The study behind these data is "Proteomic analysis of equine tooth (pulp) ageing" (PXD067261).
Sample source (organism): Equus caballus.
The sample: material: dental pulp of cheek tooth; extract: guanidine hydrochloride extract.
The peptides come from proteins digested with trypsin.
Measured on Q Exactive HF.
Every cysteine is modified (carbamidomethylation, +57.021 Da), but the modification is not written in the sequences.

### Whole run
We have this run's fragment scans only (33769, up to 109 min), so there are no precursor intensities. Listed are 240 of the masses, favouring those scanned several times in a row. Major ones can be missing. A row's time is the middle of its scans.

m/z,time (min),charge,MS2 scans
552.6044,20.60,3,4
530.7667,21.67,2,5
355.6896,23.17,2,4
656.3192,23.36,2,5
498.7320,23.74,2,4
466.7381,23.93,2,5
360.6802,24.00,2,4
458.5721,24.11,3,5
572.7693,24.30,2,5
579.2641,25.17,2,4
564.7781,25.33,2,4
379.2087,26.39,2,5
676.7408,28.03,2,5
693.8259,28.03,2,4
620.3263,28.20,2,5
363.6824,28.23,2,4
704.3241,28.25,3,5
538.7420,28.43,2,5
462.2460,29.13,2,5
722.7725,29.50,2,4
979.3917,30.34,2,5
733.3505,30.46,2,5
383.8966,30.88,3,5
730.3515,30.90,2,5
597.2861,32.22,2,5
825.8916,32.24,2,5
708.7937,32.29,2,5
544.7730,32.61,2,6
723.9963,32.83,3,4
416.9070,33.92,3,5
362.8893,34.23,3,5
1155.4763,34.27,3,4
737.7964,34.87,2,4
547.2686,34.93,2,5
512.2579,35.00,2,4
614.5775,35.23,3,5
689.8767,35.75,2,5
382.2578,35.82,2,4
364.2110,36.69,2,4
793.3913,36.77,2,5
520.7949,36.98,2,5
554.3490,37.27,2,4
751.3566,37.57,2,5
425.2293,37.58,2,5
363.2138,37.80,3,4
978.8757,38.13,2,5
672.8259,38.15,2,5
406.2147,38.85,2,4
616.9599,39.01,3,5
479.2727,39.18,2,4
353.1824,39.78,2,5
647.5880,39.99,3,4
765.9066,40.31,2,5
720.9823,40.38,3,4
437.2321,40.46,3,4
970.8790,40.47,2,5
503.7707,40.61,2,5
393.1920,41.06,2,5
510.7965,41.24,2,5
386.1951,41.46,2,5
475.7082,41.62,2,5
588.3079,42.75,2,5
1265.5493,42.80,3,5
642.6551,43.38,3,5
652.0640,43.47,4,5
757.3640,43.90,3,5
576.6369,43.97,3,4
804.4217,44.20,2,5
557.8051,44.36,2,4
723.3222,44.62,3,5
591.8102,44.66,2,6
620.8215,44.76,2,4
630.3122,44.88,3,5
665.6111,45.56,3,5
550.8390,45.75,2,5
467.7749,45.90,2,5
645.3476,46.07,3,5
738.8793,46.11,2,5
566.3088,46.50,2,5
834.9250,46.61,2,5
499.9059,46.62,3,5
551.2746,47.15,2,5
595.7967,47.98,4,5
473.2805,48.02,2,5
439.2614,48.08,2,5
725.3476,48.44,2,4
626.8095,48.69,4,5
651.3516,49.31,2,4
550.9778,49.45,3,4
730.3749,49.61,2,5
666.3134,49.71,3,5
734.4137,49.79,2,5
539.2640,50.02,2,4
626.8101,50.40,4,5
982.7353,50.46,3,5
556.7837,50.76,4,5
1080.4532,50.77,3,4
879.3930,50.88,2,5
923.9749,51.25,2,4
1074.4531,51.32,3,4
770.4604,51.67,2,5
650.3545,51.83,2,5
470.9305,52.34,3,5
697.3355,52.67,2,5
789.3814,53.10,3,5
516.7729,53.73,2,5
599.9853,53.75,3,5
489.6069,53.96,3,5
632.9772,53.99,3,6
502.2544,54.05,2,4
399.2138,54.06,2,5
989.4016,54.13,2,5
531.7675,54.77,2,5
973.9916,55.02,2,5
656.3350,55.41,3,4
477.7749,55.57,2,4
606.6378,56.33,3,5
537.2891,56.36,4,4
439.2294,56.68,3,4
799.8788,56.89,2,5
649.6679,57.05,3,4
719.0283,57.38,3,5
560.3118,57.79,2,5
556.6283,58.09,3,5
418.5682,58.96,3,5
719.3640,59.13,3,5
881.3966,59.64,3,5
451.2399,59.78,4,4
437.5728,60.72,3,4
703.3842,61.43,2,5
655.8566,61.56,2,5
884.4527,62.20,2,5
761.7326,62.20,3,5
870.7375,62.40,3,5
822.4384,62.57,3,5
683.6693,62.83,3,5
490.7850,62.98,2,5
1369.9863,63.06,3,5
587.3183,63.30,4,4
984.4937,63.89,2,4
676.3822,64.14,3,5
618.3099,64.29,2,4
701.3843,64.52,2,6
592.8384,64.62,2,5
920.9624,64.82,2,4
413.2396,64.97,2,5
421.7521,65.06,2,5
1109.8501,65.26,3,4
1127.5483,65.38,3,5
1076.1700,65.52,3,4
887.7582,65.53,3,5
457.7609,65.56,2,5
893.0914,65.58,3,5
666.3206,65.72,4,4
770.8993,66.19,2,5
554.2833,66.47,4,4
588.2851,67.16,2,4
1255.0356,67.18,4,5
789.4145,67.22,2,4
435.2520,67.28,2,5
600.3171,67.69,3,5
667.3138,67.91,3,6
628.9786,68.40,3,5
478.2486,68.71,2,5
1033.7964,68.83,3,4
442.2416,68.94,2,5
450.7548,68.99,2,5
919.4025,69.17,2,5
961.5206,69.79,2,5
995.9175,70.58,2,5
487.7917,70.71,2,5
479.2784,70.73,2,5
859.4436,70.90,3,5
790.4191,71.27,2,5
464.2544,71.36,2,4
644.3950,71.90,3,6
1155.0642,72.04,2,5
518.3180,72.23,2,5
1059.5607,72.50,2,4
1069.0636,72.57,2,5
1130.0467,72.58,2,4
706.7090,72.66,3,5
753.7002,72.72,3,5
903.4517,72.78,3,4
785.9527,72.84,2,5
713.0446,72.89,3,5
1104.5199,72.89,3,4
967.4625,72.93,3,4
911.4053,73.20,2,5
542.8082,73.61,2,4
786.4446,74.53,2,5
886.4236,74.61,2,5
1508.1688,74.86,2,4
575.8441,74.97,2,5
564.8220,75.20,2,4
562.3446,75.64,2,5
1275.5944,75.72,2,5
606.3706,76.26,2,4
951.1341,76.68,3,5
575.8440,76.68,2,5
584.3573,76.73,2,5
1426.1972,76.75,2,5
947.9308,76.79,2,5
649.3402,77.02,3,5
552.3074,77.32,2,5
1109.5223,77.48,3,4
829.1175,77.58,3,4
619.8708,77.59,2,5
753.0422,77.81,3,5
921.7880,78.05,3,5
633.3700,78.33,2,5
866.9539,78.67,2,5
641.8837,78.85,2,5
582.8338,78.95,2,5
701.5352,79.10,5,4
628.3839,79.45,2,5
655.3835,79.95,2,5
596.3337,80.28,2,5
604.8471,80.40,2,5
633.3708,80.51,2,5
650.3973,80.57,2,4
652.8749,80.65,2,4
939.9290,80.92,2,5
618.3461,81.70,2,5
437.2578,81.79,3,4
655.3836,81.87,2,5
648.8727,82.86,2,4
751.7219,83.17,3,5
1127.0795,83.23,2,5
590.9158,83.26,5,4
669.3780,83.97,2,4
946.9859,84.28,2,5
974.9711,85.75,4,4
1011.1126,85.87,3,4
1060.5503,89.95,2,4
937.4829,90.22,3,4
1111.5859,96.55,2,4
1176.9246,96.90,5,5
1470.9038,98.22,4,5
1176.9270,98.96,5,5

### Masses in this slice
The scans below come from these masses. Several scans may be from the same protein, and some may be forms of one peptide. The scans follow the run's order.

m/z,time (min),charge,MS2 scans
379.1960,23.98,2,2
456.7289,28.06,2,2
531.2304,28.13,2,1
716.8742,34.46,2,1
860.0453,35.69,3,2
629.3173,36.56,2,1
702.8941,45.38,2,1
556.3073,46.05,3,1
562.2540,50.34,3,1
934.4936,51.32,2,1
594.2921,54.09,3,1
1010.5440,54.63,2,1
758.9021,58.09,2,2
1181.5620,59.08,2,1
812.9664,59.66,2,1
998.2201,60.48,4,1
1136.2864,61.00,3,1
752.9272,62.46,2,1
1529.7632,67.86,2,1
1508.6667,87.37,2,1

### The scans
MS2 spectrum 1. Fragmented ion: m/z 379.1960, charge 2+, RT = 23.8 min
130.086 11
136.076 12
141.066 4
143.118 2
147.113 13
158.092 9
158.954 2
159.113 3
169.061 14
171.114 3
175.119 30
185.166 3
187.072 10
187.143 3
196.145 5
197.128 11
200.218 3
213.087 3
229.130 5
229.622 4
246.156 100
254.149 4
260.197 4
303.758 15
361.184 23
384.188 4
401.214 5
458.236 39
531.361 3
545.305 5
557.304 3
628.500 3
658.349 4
Assignment: EGIPDAR
Probability: 99%
Other candidates: nothing close
Protein: Complement C3 (C3, A0A9L0RG95)
Labelled peaks: int GI-CO 143.118; y1-NH3 158.092; b2-H2O 169.061; int GI 171.114; y1 175.119; b2 187.072; int PD 213.087; y2-NH3 229.130; y4 2+ 229.622; y2 246.156; y3 361.184; y4 458.236

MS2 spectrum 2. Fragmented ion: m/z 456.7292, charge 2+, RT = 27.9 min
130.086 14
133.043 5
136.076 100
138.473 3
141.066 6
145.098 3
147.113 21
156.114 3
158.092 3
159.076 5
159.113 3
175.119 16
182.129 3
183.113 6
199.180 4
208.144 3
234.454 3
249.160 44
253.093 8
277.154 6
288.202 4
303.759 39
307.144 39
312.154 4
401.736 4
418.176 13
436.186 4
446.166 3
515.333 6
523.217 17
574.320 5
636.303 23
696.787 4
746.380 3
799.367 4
Assignment: IYLSECK
Probability: 99%
Other candidates: nothing close
Protein: Plasminogen (PLG, A0A9L0SQ87)
Labelled peaks: y1-NH3 130.086; immonium C(cam) 133.043; immonium Y 136.076; y1 147.113; a2 249.160; b2 277.154; y2 307.144; y3-H2O 418.176; y3 436.186; y4 523.217; y5 636.303; y6 799.367

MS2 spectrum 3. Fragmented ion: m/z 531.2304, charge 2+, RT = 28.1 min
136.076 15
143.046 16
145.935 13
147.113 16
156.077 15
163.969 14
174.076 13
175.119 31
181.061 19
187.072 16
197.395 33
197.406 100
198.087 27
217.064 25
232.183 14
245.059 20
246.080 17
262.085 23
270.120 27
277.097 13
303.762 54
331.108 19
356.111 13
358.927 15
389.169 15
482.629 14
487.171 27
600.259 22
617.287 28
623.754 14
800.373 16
Assignment: M(ox)NSLLGCHN
Probability: 99%
Other candidates: nothing close
Protein: Hemopexin (HPX, F6X1I8)
Labelled peaks: b2-CH4SO 198.087; b2-NH3 245.059; b2 262.085; y2 270.120; b3-H2O 331.108; y4 487.171; y5 600.259; y7 800.373

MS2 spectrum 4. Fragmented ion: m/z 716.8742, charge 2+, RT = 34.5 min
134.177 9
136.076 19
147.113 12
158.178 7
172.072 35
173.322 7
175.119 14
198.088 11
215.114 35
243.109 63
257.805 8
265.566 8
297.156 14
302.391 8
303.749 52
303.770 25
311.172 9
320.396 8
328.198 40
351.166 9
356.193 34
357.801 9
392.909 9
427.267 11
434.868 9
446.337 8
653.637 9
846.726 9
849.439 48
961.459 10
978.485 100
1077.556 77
Assignment: GGGALVENTTTGISR
Probability: 90%
Other candidates: nothing close
Protein: N-acetyltaurine hydrolase (PTER, A0A3Q2GT70)
Labelled peaks: b3 172.072; y1 175.119; a4 215.114; b4 243.109; a5 328.198; b5 356.193; y8 849.439; y9-NH3 961.459; y9 978.485; y10 1077.556

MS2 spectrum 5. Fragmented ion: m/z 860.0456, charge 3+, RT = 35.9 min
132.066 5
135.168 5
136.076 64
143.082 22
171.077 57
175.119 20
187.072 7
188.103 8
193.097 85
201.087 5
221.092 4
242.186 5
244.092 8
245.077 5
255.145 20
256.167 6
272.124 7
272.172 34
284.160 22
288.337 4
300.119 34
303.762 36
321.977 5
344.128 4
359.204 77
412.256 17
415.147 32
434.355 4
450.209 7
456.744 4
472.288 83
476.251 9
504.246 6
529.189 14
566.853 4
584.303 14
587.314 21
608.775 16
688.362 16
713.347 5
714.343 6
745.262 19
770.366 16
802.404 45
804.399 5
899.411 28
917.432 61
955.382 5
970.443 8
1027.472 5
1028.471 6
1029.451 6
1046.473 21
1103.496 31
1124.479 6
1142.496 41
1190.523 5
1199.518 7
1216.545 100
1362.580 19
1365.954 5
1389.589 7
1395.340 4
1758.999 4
Assignment: GYP(ox)GLKGDEGEAGDP(ox)GEDNTDISPR
Probability: 70%
Other candidates: nothing close
Protein: Collagen alpha-1(VI) chain (COL6A1, A0A3Q2KM06), if the peptide is right
Labelled peaks: immonium Y 136.076; int P(ox)G-CO 143.082; int P(ox)G 171.077; y1 175.119; int EG 187.072; a2 193.097; int EA 201.087; b2 221.092; int LK 242.186; int AGD 244.092; int DE 245.077; y2-NH3 255.145; y2 272.172; int P(ox)GL 284.160; int P(ox)GE 300.119; y3 359.204; int P(ox)GLK 412.256; int DP(ox)GE 415.147; y8-H2O 2+ 450.209; y4 472.288; a5 476.251; b5 504.246; int P(ox)GEDN 529.189; int P(ox)GLKGD 584.303; y5 587.314; y11 2+ 608.775; y6 688.362; y7 802.404; y8 917.432; y9-H2O 1028.471; y9-NH3 1029.451; y9 1046.473; y10 1103.496; b12 1190.523; y11-NH3 1199.518; y11 1216.545; b14 1362.580

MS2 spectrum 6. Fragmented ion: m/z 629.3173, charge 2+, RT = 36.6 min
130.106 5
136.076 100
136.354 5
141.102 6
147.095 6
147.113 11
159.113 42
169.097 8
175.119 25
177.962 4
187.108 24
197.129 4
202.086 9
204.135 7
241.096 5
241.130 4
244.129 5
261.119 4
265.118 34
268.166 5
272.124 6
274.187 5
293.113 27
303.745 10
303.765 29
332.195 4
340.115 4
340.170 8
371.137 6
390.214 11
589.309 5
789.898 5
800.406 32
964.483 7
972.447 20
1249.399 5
Assignment: VSVGDPNAQWGK
Probability: 99%
Other candidates: nothing close
Protein: Complement C2 (C2, A0A3Q2IDE0)
Labelled peaks: y1 147.113; a2 159.113; b2-H2O 169.097; b2 187.108; y2 204.135; int SVG 244.129; b3-H2O 268.166; int VGD 272.124; y3 390.214; y5 589.309; y7 800.406; y9 972.447

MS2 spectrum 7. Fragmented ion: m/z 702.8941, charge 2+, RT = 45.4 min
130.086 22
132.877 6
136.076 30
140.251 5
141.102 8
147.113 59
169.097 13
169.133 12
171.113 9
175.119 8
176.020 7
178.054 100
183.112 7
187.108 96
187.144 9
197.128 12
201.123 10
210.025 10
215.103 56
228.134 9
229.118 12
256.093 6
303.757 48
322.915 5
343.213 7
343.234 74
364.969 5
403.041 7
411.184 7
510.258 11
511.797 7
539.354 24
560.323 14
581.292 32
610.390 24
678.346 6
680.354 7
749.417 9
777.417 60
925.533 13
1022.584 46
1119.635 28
Assignment: DVAPPSEVAPVPVK
Probability: 99%
Other candidates: nothing close
Protein: Microtubule-associated protein (MAP4, A0A3Q2LJQ0)
Labelled peaks: y1-NH3 130.086; int AP-CO 141.102; y1 147.113; int AP 169.097; int PV-CO 169.133; int VA 171.113; a2 187.108; int PV 197.128; int EV-CO 201.123; b2 215.103; int EV 229.118; y3 343.234; int PPSE 411.184; int PPSEV 510.258; y10 2+ 511.797; y5 539.354; y11 2+ 560.323; int PPSEVA 581.292; y6 610.390; y9 925.533; y10 1022.584; y11 1119.635

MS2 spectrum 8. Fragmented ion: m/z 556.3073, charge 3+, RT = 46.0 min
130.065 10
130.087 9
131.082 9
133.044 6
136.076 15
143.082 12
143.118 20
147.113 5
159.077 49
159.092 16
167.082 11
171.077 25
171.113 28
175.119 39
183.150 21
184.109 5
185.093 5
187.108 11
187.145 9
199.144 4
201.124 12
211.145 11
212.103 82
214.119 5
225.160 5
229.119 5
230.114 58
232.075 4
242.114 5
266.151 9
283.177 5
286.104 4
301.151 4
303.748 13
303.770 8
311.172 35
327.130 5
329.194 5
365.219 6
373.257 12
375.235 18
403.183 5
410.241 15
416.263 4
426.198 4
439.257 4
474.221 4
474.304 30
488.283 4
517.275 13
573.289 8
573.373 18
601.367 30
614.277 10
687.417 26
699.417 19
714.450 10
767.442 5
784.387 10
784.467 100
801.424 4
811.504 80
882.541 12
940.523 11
Assignment: VAVSTDPNVPNVVVTR
Probability: 99%
Other candidates: nothing close
Protein: Rho GDP-dissociation inhibitor 1 (ARHGDIA, F6W039)
Labelled peaks: a2 143.118; b2 171.113; y1 175.119; int PNV 311.172; int DPN 327.130; y3 375.235; int VSTD 403.183; int VPNV 410.241; int DPNV 426.198; y4 474.304; b6 573.289; y5 573.373; y6 687.417; y7-NH3 767.442; b8 784.387; y7 784.467
Likely co-fragmented peptide: TGAAPIIDVVR, charge 2, m/z 556.33; its peaks: b2 159.077; b3 230.114; b4 301.151; y3 373.257; y4 488.283; y5 601.367; y6 714.450; y7 811.504; y8 882.541

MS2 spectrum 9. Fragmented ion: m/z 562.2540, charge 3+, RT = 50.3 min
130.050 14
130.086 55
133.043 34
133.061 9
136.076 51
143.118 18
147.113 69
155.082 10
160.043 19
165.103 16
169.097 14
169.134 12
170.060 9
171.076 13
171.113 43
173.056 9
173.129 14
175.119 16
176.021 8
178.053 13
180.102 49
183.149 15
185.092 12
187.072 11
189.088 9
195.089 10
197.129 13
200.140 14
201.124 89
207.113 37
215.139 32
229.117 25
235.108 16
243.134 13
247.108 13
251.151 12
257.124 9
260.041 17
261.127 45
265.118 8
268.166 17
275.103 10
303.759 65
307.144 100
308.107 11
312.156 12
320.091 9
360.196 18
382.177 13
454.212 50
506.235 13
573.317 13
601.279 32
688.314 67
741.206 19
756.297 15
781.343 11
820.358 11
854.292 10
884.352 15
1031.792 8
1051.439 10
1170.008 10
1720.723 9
Assignment: N(deam)GM(ox)LHGEQISFFCK
Probability: 98%
Other candidates: nothing close
Protein: Beta-2-glycoprotein 1 (APOH, F6Z041)
Labelled peaks: y1-NH3 130.086; immonium C(cam) 133.043; y1 147.113; b2 173.056; y2 307.144; b3 320.091; int SFF 382.177; y3 454.212; b5-CH4SO 506.235; y4 601.279; y5 688.314; b7 756.297; b8-CH4SO 820.358; b8 884.352

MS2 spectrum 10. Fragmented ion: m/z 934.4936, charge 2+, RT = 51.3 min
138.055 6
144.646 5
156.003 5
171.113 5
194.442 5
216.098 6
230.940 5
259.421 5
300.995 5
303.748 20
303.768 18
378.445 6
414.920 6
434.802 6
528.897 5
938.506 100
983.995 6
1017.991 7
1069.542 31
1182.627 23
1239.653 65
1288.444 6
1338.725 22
Assignment: SGLGSQVGLMP(ox)GSVGPVGPR
Probability: 30%
Other candidates: nothing close
Protein: Collagen type V alpha 2 chain (COL5A2, A0A9L0RVK7), if the peptide is right
Labelled peaks: int GL 171.113; int SQ 216.098; y10 938.506; y11 1069.542; y12 1182.627; y13 1239.653; y14 1338.725

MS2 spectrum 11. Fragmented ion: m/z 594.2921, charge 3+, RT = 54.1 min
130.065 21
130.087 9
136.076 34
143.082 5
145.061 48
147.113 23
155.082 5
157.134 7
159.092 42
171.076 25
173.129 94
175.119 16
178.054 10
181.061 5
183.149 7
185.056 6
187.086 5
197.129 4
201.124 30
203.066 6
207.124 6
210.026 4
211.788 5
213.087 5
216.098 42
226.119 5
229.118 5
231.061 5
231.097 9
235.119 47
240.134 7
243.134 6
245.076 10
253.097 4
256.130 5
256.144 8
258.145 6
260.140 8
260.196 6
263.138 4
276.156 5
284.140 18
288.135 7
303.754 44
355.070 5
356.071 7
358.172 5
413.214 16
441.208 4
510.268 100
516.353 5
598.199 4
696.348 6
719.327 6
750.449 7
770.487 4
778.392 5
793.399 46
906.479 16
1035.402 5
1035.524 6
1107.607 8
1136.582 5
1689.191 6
Assignment: SGAAATWTELPWPHEK
Probability: 99%
Other candidates: nothing close
Protein: Hemopexin (HPX, F6X1I8)
Labelled peaks: y1-NH3 130.087; int AA 143.082; b2 145.061; y1 147.113; immonium W 159.092; int PH-CO 207.124; int TE-H2O 213.087; b3 216.098; int TE 231.097; int PH 235.119; int EL 243.134; int PW-CO 256.144; y2-H2O 258.145; int TW-CO 260.140; y2 276.156; int PW 284.140; int TW 288.135; b5 358.172; y3 413.214; b6-H2O 441.208; y4 510.268; y5 696.348; y6 793.399; y7 906.479; y8 1035.524; y9 1136.582

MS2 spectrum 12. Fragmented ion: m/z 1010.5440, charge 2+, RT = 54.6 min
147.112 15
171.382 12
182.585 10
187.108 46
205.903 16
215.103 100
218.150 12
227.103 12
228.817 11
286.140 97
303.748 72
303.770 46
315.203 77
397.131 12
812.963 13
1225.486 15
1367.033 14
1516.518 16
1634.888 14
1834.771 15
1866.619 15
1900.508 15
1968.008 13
Assignment: DVAVPPGPEVTLTNNVTPAK as its M+1 isotope
Probability: 90%
Other candidates: nothing close
Protein: Microtubule-associated protein (MAP4, A0A3Q2LJQ0)
Labelled peaks: y1 147.112; a2 187.108; b2 215.103; y2 218.150; int PE 227.103; b3 286.140; y3 315.203; y16 1634.888

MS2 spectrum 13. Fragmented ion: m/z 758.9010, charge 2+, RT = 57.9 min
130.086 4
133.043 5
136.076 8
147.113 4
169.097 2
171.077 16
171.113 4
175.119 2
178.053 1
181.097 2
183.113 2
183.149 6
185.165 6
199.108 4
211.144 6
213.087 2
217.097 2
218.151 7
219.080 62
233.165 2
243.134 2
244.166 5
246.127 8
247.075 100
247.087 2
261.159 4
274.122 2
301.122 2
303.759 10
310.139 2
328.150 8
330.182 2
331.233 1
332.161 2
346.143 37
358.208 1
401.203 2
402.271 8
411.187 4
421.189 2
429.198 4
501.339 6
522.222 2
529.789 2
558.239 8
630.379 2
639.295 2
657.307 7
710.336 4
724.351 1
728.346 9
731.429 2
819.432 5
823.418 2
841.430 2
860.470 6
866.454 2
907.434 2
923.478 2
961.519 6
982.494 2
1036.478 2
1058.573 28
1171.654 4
Assignment: DMVLPTETEVALAK
Probability: 99%
Other candidates: nothing close
Protein: Microtubule-associated protein (MAP4, A0A3Q2LJQ0)
Labelled peaks: y1-NH3 130.086; y1 147.113; int VA 171.113; int PT-H2O 181.097; int LP-CO 183.149; int PT 199.108; int LP 211.144; y2 218.151; a2 219.080; b2 247.075; int PTE-H2O 310.139; int PTE 328.150; y3 331.233; b3 346.143; int TEVA 401.203; y4 402.271; int PTET 429.198; y5 501.339; y10 2+ 529.789; int PTETE 558.239; y6 630.379; int PTETEV 657.307; y7 731.429; y8 860.470; y9 961.519; y10 1058.573; y11 1171.654

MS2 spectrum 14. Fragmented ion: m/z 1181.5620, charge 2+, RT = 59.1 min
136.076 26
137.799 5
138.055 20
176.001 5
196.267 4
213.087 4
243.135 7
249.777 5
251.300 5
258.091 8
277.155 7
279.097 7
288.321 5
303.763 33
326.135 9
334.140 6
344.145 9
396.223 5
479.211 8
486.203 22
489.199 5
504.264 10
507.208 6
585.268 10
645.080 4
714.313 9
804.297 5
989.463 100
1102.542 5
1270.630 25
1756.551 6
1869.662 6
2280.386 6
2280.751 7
Assignment: EVDYLETQNPALPCVEVEEK
Probability: 90%
Other candidates: nothing close
Protein: Olfactomedin like 3 (OLFML3, A0A5F5PWX1)
Labelled peaks: immonium Y 136.076; int LE 243.135; int PC 258.091; int YL 277.155; int DY 279.097; b3-H2O 326.135; b3 344.145; int NPAL 396.223; a4 479.211; int PCVE 486.203; b4-H2O 489.199; y4 504.264; b4 507.208; int PCVEV 585.268; int PCVEVE 714.313; y8 989.463; y9 1102.542; y11 1270.630

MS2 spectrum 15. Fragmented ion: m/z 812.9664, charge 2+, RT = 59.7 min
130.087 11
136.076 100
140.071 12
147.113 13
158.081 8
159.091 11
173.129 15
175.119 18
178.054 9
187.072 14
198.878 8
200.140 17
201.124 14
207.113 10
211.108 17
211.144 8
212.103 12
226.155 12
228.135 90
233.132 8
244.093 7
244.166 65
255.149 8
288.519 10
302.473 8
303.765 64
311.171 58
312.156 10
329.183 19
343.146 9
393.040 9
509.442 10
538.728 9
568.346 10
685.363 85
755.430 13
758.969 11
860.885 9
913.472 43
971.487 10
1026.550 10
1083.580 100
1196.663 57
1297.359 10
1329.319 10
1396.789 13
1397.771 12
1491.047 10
Assignment: VQTVLGLVEPNELGR as its M+1 isotope
Probability: 90%
Other candidates: nothing close
Protein: N-acetyltaurine hydrolase (PTER, A0A3Q2GT70)
Labelled peaks: int TV-CO 173.129; y1 175.119; a2 200.140; int TV 201.124; b2-NH3 211.108; int PN 212.103; b2 228.135; int NE 244.093; b3-H2O 311.171; b3-NH3 312.156; b3 329.183; y6 685.363; y8 913.472; y9 1026.550; y10 1083.580; y11 1196.663; y13 1396.789

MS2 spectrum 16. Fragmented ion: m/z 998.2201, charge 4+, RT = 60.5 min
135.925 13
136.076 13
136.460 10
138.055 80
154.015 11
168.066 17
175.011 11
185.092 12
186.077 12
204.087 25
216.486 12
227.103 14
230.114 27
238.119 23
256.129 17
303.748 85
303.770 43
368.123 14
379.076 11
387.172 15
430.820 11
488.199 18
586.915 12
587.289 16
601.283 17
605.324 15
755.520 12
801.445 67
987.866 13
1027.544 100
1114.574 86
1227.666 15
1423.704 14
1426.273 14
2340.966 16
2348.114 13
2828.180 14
Assignment: TQEEISEDSQLESLQDEGQSAAPASMISPEPVTATGQK as its M+1 isotope
Probability: 60%
Other candidates: nothing close
Protein: Microtubule-associated protein (MAP4, A0A3Q2LJQ0), if the peptide is right
Labelled peaks: b2 230.114; int PAS-H2O 238.119; int PAS 256.129; int PASM 387.172; b4 488.199; int PASMIS 587.289; b5 601.283; y6 605.324; y8 801.445; y10 1027.544; y11 1114.574; y12 1227.666

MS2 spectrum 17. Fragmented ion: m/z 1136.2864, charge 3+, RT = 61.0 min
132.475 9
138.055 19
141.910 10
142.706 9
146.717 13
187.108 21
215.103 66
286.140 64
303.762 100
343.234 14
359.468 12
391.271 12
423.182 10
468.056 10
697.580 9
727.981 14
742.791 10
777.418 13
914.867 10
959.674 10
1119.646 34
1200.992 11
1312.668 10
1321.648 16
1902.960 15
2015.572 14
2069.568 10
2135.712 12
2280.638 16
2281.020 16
Assignment: DVAVPPGPEVTLTNNVTPAKDVAPPSEVAPVPVK as its M+2 isotope
Probability: 55%
Other candidates: nothing close
Protein: Microtubule-associated protein (MAP4, A0A3Q2LJQ0), if the peptide is right
Labelled peaks: a2 187.108; b2 215.103; b3 286.140; y3 343.234; y11 1119.646

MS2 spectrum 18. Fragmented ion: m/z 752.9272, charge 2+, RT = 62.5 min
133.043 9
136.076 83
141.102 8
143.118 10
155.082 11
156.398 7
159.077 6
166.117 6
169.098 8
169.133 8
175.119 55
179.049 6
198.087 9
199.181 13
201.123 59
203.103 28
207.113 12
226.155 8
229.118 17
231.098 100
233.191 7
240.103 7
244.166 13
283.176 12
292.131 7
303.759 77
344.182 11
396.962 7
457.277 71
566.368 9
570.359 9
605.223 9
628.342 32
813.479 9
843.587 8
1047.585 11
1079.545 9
Assignment: TEIISFGSVLPGGVK as its M+1 isotope
Probability: 80%
Other candidates: nothing close
Protein: Protein 4.1 (EPB41L3, A0A5F5PL53), if the peptide is right
Labelled peaks: a2 203.103; b2 231.098; int SFG 292.131; b3 344.182; y5 457.277; y6 570.359; y9 813.479; b10 1047.585

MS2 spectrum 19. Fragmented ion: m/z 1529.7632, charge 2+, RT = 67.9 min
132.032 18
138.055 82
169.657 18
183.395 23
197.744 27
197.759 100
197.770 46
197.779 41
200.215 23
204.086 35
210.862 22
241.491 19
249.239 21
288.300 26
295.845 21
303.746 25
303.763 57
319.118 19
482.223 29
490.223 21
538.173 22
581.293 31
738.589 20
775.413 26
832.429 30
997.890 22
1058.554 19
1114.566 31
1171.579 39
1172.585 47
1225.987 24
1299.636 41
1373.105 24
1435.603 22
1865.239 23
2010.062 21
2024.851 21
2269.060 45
Assignment: ELEQVCNPIITGLYQGAGGPGAGGFGAQAPK as its M+1 isotope
Probability: 60%
Other candidates: nothing close
Protein: Heat shock protein family A (Hsp70) member 1B (HSPA1B, A0A9L0T578), if the peptide is right
Labelled peaks: b4-H2O 482.223; b5-H2O 581.293; y8 775.413; y9 832.429; y13 1114.566; y14 1171.579; y14 M+1 1172.585; y16 1299.636

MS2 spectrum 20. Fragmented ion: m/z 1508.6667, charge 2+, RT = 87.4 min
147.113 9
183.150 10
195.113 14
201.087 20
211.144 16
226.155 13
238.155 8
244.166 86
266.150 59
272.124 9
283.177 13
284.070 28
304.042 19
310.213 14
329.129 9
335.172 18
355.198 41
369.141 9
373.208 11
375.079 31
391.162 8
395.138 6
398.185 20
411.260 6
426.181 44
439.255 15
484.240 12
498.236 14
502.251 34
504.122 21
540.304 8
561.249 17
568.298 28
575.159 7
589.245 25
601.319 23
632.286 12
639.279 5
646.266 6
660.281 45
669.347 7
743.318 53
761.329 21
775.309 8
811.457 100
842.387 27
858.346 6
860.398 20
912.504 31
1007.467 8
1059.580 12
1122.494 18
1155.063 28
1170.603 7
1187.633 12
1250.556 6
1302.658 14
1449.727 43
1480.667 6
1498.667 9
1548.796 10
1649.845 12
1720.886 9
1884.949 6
Assignment: none found

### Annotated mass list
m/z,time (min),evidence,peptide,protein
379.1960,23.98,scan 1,EGIPDAR,Complement C3 (A0A9L0RG95)
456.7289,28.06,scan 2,IYLSECK,PLG
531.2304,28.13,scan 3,M(ox)NSLLGCHN,HPX
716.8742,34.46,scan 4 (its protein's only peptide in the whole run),GGGALVENTTTGISR,PTER (rests on one peptide)
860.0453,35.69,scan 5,GYP(ox)GLKGDEGEAGDP(ox)GEDNTDISPR (uncertain),"COL6A1, if the peptide is right"
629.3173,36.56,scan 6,VSVGDPNAQWGK,Complement C2 (A0A3Q2IDE0)
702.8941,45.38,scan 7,DVAPPSEVAPVPVK,MAP4
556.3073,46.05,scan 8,VAVSTDPNVPNVVVTR,ARHGDIA
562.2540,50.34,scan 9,N(deam)GM(ox)LHGEQISFFCK,APOH
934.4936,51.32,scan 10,SGLGSQVGLMP(ox)GSVGPVGPR (only a guess),"COL5A2, if the peptide is right"
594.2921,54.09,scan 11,SGAAATWTELPWPHEK,HPX
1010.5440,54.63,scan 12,DVAVPPGPEVTLTNNVTPAK as its M+1 isotope,MAP4
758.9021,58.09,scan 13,DMVLPTETEVALAK,MAP4
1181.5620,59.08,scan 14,EVDYLETQNPALPCVEVEEK,OLFML3
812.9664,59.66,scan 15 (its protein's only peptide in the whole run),VQTVLGLVEPNELGR as its M+1 isotope,PTER (rests on one peptide)
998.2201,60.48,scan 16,TQEEISEDSQLESLQDEGQSAAPASMISPEPVTATGQK as its M+1 isotope (uncertain),"MAP4, if the peptide is right"
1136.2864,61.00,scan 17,DVAVPPGPEVTLTNNVTPAKDVAPPSEVAPVPVK as its M+2 isotope (uncertain),"MAP4, if the peptide is right"
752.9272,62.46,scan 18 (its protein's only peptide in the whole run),TEIISFGSVLPGGVK as its M+1 isotope (uncertain),"EPB41L3, if the peptide is right (rests on one peptide)"
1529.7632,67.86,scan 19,ELEQVCNPIITGLYQGAGGPGAGGFGAQAPK as its M+1 isotope (uncertain),"HSPA1B, if the peptide is right"
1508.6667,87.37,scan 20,no label,-

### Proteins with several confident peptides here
- Scans 3 and 11: 2 peptides of Hemopexin (HPX, F6X1I8). These scans cover residues 387-402 and 454-462 of its 462 residues.
- Scans 4 and 15: 2 peptides of N-acetyltaurine hydrolase (PTER, A0A3Q2GT70). These scans cover residues 8-22 and 91-105 of its 349 residues.
- Scans 7, 12 and 13: 3 peptides of Microtubule-associated protein (MAP4, A0A3Q2LJQ0). These scans cover residues 331-344 and 505-538 of its 2221 residues. Scans 16 and 17 may belong here too.